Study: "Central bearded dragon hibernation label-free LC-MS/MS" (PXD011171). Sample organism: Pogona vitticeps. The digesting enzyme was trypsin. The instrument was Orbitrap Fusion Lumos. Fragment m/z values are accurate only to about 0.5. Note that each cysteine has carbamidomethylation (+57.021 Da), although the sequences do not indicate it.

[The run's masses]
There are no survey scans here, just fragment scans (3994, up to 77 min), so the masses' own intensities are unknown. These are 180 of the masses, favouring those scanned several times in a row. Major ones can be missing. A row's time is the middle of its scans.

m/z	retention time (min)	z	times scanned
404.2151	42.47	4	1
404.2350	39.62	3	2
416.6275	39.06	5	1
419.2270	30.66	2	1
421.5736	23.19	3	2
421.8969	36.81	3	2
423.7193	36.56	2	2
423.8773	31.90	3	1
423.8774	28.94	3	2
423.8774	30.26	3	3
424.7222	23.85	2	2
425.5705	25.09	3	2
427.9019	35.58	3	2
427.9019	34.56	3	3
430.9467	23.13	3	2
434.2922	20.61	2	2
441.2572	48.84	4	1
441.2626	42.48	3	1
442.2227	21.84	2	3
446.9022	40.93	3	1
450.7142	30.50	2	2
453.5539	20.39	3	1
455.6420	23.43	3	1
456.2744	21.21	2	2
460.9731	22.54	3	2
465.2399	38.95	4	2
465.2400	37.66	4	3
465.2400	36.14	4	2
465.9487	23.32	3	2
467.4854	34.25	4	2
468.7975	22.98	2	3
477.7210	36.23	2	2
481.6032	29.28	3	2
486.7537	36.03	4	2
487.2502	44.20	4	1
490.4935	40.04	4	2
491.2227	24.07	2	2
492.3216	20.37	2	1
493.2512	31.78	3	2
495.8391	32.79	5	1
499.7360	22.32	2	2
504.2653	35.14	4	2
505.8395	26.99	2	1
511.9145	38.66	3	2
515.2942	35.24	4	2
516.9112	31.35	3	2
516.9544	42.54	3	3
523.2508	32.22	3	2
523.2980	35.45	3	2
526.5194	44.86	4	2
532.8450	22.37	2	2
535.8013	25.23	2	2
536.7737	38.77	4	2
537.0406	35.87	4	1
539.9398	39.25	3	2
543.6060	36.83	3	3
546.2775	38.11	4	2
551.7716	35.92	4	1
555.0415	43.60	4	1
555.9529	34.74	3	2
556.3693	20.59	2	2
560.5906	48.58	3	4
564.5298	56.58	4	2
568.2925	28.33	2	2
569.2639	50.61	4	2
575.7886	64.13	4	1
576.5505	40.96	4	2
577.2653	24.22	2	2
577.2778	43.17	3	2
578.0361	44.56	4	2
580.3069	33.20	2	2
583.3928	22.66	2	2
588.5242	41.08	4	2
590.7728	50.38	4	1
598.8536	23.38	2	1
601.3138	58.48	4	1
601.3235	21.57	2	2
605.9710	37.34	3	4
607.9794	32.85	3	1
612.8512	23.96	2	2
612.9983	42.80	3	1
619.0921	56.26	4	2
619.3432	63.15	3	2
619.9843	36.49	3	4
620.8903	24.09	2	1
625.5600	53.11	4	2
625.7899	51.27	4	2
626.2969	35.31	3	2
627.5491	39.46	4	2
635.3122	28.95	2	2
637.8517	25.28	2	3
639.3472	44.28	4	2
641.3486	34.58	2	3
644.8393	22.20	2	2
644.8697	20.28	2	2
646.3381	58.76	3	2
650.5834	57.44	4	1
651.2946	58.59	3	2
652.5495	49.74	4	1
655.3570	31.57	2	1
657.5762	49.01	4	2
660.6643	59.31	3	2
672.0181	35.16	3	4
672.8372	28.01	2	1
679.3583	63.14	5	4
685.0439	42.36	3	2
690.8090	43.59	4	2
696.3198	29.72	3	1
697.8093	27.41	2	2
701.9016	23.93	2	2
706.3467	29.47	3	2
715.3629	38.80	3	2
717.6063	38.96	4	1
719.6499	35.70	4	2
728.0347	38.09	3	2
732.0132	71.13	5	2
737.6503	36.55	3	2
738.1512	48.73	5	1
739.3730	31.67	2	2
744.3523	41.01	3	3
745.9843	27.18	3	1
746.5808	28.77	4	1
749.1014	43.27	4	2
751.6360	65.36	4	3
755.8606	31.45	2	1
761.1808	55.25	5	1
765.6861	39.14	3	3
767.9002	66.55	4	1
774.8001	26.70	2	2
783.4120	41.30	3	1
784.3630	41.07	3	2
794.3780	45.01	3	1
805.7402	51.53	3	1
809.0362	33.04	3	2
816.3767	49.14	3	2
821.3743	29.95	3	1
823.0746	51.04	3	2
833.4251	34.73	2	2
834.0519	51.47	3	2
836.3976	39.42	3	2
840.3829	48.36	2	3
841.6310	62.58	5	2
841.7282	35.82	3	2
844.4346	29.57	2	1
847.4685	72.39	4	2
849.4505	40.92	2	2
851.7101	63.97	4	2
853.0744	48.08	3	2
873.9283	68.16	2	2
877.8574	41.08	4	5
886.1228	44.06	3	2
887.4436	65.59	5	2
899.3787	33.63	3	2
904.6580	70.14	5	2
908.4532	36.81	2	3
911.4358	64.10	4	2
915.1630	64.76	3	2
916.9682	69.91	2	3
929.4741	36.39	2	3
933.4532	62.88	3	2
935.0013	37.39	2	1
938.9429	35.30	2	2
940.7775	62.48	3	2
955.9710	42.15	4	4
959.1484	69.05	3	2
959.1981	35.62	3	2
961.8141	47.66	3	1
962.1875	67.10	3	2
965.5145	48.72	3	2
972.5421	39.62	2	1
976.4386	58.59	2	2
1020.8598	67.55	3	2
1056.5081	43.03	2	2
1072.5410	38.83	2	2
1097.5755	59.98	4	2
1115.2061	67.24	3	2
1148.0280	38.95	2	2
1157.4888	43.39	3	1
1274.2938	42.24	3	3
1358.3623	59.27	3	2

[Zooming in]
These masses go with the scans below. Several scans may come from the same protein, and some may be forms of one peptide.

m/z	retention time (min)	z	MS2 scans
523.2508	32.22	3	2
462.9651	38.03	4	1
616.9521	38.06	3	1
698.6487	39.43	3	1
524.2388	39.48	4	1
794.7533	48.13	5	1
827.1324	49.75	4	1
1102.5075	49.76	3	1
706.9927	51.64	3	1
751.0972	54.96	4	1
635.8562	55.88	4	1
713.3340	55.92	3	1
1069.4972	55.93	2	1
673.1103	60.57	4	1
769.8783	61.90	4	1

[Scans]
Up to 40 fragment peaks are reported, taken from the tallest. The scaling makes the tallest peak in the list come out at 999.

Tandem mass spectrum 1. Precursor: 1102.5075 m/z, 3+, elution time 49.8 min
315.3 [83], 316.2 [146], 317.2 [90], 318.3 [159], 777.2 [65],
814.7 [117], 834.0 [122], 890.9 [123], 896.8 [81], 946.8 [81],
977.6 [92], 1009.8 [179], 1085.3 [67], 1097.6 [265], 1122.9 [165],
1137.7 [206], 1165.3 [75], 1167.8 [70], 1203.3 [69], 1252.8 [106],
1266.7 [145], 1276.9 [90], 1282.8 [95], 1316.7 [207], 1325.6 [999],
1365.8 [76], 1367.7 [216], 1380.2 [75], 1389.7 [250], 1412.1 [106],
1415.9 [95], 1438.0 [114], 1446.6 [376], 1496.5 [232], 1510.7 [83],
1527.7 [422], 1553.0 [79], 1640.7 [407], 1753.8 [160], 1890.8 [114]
Hits:
1. NSLVDKPFAAKEDHLLCTECYSNEYSSK (99%)
Peak annotations: {"315.3": "b3", "777.2": "b14(2+)", "814.7": "y7", "977.6": "y8", "1085.3": "b19(2+)", "1137.7": "y9", "1165.3": "b20(2+)", "1167.8": "y19(2+)", "1203.3": "y20(2+)", "1266.7": "y10", "1276.9": "y21(2+)", "1282.8": "b12-H2O", "1325.6": "y22(2+)", "1367.7": "y11", "1380.2": "y23-H2O(2+)", "1412.1": "b24(2+)", "1415.9": "b13", "1438.0": "y24-H2O(2+)", "1446.6": "y24(2+)", "1496.5": "y25(2+)", "1510.7": "y12-NH3", "1527.7": "y12", "1640.7": "y13", "1753.8": "y14", "1890.8": "y15"}

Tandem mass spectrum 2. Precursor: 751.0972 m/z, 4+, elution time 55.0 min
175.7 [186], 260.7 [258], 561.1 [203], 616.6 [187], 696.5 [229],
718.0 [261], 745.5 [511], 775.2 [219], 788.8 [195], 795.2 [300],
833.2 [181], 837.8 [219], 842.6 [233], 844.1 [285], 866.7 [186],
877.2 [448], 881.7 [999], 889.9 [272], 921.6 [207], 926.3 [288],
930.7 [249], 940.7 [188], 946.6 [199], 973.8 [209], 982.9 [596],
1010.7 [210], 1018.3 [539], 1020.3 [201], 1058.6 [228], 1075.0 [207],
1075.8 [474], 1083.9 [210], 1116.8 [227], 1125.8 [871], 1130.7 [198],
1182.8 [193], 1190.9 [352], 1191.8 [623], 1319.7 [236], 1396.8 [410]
Hits:
1. MAGLTFMTNANADDTKEEDEACKAVLR (90%)
Peak annotations: {"775.2": "y13(2+)", "877.2": "y23(3+)", "889.9": "y15(2+)", "946.6": "y8", "982.9": "y17(2+)", "1018.3": "y18(2+)", "1020.3": "b10-H2O or b19-NH3(2+)", "1075.0": "y19(2+)", "1083.9": "b20-H2O(2+)", "1125.8": "y20(2+)", "1190.9": "y21(2+)", "1319.7": "y11"}

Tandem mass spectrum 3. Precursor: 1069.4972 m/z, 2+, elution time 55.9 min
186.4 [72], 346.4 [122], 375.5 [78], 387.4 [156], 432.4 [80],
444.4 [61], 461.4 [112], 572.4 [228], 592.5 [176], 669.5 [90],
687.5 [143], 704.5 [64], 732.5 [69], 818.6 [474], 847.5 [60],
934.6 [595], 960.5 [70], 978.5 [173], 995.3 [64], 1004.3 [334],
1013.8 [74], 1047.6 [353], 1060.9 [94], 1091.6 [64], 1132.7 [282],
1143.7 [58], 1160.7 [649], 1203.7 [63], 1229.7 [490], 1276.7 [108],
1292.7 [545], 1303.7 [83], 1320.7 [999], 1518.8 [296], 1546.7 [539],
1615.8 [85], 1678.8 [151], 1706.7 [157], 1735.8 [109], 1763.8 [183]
Hits:
1. GFLTERDDILCPECGKDI (99%)
Peak annotations: {"375.5": "y3", "432.4": "y4", "592.5": "y5", "687.5": "b6-NH3", "818.6": "y7", "934.6": "b8", "960.5": "y8-H2O", "978.5": "y8", "1004.3": "b17(2+)", "1047.6": "b9", "1060.9": "prec-H2O(2+)", "1091.6": "y9", "1132.7": "a10", "1143.7": "b10-NH3", "1160.7": "b10", "1303.7": "b11-NH3", "1320.7": "b11", "1518.8": "a13", "1546.7": "b13", "1678.8": "a14", "1706.7": "b14", "1735.8": "a15", "1763.8": "b15"}

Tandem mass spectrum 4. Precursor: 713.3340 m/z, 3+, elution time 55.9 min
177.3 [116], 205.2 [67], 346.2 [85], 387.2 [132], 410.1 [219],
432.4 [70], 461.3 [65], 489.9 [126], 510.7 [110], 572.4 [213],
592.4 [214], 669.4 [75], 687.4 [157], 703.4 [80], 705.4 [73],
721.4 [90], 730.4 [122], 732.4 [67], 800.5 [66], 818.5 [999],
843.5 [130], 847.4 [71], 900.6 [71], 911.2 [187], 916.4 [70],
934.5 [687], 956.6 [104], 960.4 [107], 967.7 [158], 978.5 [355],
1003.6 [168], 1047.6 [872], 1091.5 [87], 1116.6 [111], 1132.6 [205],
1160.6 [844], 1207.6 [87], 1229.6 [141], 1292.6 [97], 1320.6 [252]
The same neutral mass as scan 3, at another charge and at about the same time. The peaks in common include that scan's b9, b10, b11, y4, y5, y7, y8 and y9.
Hits:
1. GFLTERDDILCPECGKDI (99%)
Peak annotations: {"177.3": "a2", "205.2": "b2", "410.1": "y7(2+) or b7(2+)", "432.4": "y4", "489.9": "y8(2+)", "592.4": "y5", "687.4": "b6-NH3", "703.4": "y6-H2O", "721.4": "y6", "800.5": "y7-H2O", "818.5": "y7", "911.2": "y15(2+)", "916.4": "b8-H2O", "934.5": "b8", "960.4": "y8-H2O", "967.7": "y16(2+)", "978.5": "y8", "1047.6": "b9", "1091.5": "y9", "1160.6": "b10", "1320.6": "b11"}

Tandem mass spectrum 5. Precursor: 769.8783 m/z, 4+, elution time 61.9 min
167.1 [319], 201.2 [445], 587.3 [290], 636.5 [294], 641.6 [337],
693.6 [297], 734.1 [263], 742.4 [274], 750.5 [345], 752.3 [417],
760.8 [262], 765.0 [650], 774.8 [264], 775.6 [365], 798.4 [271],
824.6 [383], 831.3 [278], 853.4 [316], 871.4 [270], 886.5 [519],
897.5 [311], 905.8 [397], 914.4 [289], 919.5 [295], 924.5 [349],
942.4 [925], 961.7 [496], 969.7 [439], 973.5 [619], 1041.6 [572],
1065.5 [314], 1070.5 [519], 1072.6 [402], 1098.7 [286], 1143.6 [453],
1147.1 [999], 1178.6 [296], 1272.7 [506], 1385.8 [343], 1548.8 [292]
Hits:
1. DLSGQDPDNPVQYVYLEAVSPHFTKEK (90%)
Peak annotations: {"201.2": "a2", "693.6": "y12(2+)", "750.5": "y19(3+)", "765.0": "b14(2+)", "774.8": "y13(2+)", "824.6": "y14(2+)", "886.5": "y7", "905.8": "y15(2+)", "914.4": "a9", "942.4": "b9", "969.7": "y16(2+)", "973.5": "y8", "1072.6": "y9", "1143.6": "y10", "1272.7": "y11", "1385.8": "y12", "1548.8": "y13"}

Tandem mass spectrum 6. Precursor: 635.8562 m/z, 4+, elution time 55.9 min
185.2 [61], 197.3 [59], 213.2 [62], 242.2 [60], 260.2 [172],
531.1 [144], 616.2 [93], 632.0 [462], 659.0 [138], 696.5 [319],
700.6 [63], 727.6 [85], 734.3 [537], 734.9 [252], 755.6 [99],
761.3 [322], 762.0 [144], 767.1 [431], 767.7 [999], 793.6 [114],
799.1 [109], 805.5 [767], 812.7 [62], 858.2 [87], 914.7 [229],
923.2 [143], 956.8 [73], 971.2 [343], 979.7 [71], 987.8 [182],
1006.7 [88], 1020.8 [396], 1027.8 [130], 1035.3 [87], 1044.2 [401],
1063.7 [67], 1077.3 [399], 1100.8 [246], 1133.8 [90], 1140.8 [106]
Hits: unidentified

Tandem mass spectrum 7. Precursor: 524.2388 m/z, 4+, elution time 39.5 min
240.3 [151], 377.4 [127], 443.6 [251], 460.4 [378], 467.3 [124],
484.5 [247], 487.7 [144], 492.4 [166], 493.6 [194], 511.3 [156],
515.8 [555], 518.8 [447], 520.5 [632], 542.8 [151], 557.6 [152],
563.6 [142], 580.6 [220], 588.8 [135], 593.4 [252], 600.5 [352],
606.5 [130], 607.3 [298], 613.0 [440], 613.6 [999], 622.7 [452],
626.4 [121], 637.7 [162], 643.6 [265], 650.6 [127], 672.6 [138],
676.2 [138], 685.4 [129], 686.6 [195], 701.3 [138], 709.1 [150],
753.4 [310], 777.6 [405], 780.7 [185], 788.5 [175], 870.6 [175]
Hits:
1. EQPWHKECFVCTGCKK (99%)
Peak annotations: {"377.4": "y6(2+)", "492.4": "y4", "518.8": "y12(3+)", "580.6": "y9(2+)", "593.4": "y5", "613.0": "b9-H2O(2+) or y14(3+)", "709.1": "y11(2+)", "753.4": "y6", "777.6": "y12(2+)", "788.5": "b6-H2O", "870.6": "y13(2+)"}

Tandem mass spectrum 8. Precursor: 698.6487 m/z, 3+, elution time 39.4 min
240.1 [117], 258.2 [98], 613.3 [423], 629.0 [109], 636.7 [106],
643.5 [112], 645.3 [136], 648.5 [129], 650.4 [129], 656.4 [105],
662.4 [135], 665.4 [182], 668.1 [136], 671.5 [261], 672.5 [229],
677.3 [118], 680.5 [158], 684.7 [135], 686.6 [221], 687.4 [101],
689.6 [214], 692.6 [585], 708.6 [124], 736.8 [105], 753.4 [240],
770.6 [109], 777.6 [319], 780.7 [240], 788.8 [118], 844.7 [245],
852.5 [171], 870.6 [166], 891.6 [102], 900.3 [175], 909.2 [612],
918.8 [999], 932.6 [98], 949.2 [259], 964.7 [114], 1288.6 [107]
The same neutral mass as scan 7, at another charge and at about the same time. Recurring here: that scan's y6, y11(2+), y12(2+) and y13(2+).
Hits:
1. EQPWHKECFVCTGCKK (90%)
Peak annotations: {"240.1": "b2-H2O", "258.2": "b2", "662.4": "b10-H2O(2+)", "671.5": "b10(2+)", "692.6": "prec-H2O(3+)", "708.6": "y11(2+)", "753.4": "y6", "777.6": "y12(2+)", "852.5": "y7", "870.6": "y13(2+)", "918.8": "y14(2+)", "1288.6": "y10"}

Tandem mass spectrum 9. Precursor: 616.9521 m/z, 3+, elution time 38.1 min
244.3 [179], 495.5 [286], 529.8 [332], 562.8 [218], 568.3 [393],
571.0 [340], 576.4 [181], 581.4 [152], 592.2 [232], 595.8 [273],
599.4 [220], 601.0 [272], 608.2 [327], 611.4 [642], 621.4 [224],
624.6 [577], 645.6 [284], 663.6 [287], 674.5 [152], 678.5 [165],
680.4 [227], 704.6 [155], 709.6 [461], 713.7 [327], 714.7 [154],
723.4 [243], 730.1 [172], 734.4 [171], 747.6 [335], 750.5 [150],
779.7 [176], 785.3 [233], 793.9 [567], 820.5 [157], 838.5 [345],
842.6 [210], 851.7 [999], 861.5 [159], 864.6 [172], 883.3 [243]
Hits:
1. FDCHYCKETLYGKK (99%)
Peak annotations: {"495.5": "y4", "529.8": "y12(3+)", "568.3": "y13(3+) or b13(3+)", "571.0": "b8(2+)", "608.2": "y5", "611.4": "prec-H2O(3+)", "621.4": "b9(2+)", "645.6": "y10(2+)", "709.6": "y6", "713.7": "y11(2+)", "723.4": "b5", "750.5": "b11-H2O(2+)", "793.9": "y12(2+)", "838.5": "y7", "851.7": "y13(2+)", "883.3": "b6"}

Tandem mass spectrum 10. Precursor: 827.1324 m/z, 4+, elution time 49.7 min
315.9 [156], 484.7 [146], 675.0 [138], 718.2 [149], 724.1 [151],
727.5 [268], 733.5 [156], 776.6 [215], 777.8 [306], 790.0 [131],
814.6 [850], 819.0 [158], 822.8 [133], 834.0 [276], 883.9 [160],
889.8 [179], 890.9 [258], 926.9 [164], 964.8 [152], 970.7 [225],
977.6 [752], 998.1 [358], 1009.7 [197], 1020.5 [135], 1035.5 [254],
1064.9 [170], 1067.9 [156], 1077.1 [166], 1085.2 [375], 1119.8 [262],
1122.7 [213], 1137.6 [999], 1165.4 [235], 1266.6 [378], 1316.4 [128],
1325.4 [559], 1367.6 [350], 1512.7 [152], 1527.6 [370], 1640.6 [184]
Same neutral mass as scan 1, in a different charge state and at about the same time. Recurring here: that scan's y7, y8, y9, y10, y11, y12, y13 and y22(2+).
Hits:
1. NSLVDKPFAAKEDHLLCTECYSNEYSSK (99%)
Peak annotations: {"724.1": "b19(3+)", "727.5": "y6", "814.6": "y7", "822.8": "prec-H2O(4+)", "883.9": "y22(3+)", "977.6": "y8", "998.1": "y25(3+)", "1020.5": "b18(2+)", "1064.9": "y27(3+)", "1067.9": "y17(2+)", "1085.2": "b19(2+)", "1137.6": "y9", "1165.4": "b20(2+)", "1266.6": "y10", "1316.4": "y22-H2O(2+)", "1325.4": "y22(2+)", "1367.6": "y11", "1527.6": "y12", "1640.6": "y13"}

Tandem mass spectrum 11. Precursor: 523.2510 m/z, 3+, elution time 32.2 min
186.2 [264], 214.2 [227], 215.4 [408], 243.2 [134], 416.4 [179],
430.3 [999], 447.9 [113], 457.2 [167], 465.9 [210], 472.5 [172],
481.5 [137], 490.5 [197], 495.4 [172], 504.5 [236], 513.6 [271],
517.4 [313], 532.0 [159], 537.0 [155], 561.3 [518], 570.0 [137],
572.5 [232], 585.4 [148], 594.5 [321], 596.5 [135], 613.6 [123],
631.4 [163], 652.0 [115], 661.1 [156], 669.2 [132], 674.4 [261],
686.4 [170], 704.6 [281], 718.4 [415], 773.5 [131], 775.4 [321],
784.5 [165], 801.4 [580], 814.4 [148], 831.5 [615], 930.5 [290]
Hits:
1. CSECKKTIMPGTR (99%)
Peak annotations: {"430.3": "y4", "447.9": "b7(2+)", "495.4": "b8-H2O(2+)", "504.5": "b8(2+)", "517.4": "prec-H2O(3+)", "537.0": "b4", "561.3": "y5", "570.0": "b9(2+)", "596.5": "y10(2+)", "661.1": "y11(2+)", "674.4": "y6", "704.6": "y12(2+)", "775.4": "y7"}

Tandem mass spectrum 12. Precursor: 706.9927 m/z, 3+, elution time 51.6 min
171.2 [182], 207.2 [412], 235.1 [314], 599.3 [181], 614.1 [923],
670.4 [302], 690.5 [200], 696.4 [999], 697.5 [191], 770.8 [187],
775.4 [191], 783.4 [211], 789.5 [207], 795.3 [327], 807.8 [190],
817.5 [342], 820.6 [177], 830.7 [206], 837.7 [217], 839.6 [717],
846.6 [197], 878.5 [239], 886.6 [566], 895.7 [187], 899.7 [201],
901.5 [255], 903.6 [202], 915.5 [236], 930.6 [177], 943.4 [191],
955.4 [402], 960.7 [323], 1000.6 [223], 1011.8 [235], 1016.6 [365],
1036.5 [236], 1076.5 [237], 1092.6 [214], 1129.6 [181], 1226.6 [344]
Hits:
1. SFIPKDSQNFCVPCYEK (99%)
Peak annotations: {"207.2": "a2", "235.1": "b2", "599.3": "y4", "670.4": "b6-H2O", "696.4": "y5", "697.5": "y5+i", "775.4": "b7", "795.3": "y6", "837.7": "y13(2+)", "886.6": "y14(2+)", "903.6": "b8", "943.4": "y15(2+)", "955.4": "y7", "1016.6": "y16(2+)"}

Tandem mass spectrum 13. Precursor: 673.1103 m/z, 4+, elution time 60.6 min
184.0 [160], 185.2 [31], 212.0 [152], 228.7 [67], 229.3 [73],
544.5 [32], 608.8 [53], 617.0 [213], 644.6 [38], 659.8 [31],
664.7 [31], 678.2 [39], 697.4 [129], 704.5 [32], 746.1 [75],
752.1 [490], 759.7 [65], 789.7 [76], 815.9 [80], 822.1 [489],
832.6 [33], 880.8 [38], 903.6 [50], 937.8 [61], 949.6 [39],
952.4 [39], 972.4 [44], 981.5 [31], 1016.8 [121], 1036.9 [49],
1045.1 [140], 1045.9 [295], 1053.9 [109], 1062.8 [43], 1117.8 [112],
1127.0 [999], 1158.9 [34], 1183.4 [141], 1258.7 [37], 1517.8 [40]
Hits:
1. VQPIYGGTNEIMKELIARDIVSDK (99%)
Peak annotations: {"544.5": "y14(3+)", "678.2": "y18(3+)", "697.4": "b7-H2O or y19(3+)", "759.7": "y13(2+)", "815.9": "y14(2+)", "832.6": "y7", "880.8": "y15(2+)", "903.6": "y8", "937.8": "y16(2+)", "1016.8": "y18(2+)", "1045.1": "y19(2+)", "1117.8": "y20-H2O(2+)", "1127.0": "y20(2+)", "1183.4": "y21(2+)", "1258.7": "y11", "1517.8": "y13"}

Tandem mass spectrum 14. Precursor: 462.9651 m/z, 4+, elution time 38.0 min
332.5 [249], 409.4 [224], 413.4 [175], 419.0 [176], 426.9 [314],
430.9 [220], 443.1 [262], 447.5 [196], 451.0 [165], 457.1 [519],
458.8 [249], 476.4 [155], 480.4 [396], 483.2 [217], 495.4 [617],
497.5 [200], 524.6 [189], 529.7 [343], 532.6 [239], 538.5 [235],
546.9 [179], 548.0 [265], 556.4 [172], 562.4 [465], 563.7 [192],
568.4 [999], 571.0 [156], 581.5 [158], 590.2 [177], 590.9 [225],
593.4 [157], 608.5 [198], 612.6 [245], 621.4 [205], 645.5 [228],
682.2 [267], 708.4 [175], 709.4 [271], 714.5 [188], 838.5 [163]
Same neutral mass as scan 9, at another charge and at about the same time. Shared peaks include that scan's b8(2+), b9(2+), y4, y5, y6, y7, y10(2+) and y12(3+).
Hits:
1. FDCHYCKETLYGKK (99%)
Peak annotations: {"332.5": "y3", "458.8": "prec-H2O(4+)", "495.4": "y4", "497.5": "b7-H2O(2+)", "529.7": "y12(3+)", "568.4": "y13(3+) or b13(3+)", "571.0": "b8(2+)", "608.5": "y5", "621.4": "b9(2+)", "645.5": "y10(2+)", "709.4": "y6", "838.5": "y7"}

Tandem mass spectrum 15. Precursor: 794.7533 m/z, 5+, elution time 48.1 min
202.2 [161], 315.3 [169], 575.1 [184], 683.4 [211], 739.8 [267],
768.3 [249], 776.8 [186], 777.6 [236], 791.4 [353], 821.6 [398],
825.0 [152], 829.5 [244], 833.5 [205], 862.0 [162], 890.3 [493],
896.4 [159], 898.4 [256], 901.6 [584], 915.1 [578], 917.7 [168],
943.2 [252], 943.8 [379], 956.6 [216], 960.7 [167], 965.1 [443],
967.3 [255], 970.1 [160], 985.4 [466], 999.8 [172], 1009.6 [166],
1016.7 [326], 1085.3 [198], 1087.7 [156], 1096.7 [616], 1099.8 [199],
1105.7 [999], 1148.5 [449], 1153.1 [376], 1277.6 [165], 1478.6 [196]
Relative to scan 1, this peptide measures about 664.23 Da heavier. The peaks in common include scan 1's b3, b14(2+) and b19(2+). Shifted by that mass: scan 1's y7 to 1478.6 (y12 here).
Hits:
1. NSLVDKPFAAKEDHLLCTECYSNEYSSKCSECK (99%)
Peak annotations: {"202.2": "b2", "315.3": "b3", "575.1": "y9(2+)", "683.4": "y5", "739.8": "y12(2+)", "776.8": "b14(2+)", "791.4": "prec-H2O(5+)", "821.6": "y13(2+)", "833.5": "b15(2+)", "890.3": "b16(2+)", "898.4": "y7", "901.6": "b8 or y14(2+)", "967.3": "y8-H2O", "970.1": "b17(2+)", "985.4": "y8", "1016.7": "y16(2+)", "1085.3": "b19(2+)", "1087.7": "y17-H2O(2+)", "1096.7": "y17(2+)", "1148.5": "y9", "1153.1": "y18(2+)", "1277.6": "y10", "1478.6": "y12"}

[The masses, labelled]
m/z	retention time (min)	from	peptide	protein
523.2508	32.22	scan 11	CSECKKTIMPGTR	FHL2
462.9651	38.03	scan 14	FDCHYCKETLYGKK	FHL2
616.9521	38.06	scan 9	FDCHYCKETLYGKK	FHL2
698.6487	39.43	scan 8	EQPWHKECFVCTGCKK	FHL2
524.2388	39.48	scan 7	EQPWHKECFVCTGCKK	FHL2
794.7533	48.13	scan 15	NSLVDKPFAAKEDHLLCTECYSNEYSSKCSECK	FHL2
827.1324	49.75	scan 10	NSLVDKPFAAKEDHLLCTECYSNEYSSK	FHL2
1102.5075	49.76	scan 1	NSLVDKPFAAKEDHLLCTECYSNEYSSK	FHL2
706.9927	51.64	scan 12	SFIPKDSQNFCVPCYEK	FHL2
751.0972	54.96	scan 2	MAGLTFMTNANADDTKEEDEACKAVLR	Complement C5 (A0A6J0UZP4)
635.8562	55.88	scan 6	unknown	-
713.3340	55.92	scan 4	GFLTERDDILCPECGKDI	FHL2
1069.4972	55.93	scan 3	GFLTERDDILCPECGKDI	FHL2
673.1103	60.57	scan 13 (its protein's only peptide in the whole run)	VQPIYGGTNEIMKELIARDIVSDK	ACADL (rests on one peptide)
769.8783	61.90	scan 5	DLSGQDPDNPVQYVYLEAVSPHFTKEK	Complement C5 (A0A6J0UZP4)

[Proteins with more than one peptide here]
- Scans 1, 3, 4, 7, 8, 9, 10, 11, 12, 14 and 15: 7 peptides of Four and a half LIM domains protein 2 (FHL2, A0A6J0STJ7). These scans cover residues 5-18, 73-113, 140-156, 178-193 and 262-279 of its 279 residues.
- Scans 2 and 5: 2 peptides of Complement C5 (C5, A0A6J0UZP4). These scans cover residues 91-117 and 649-675 of its 1684 residues.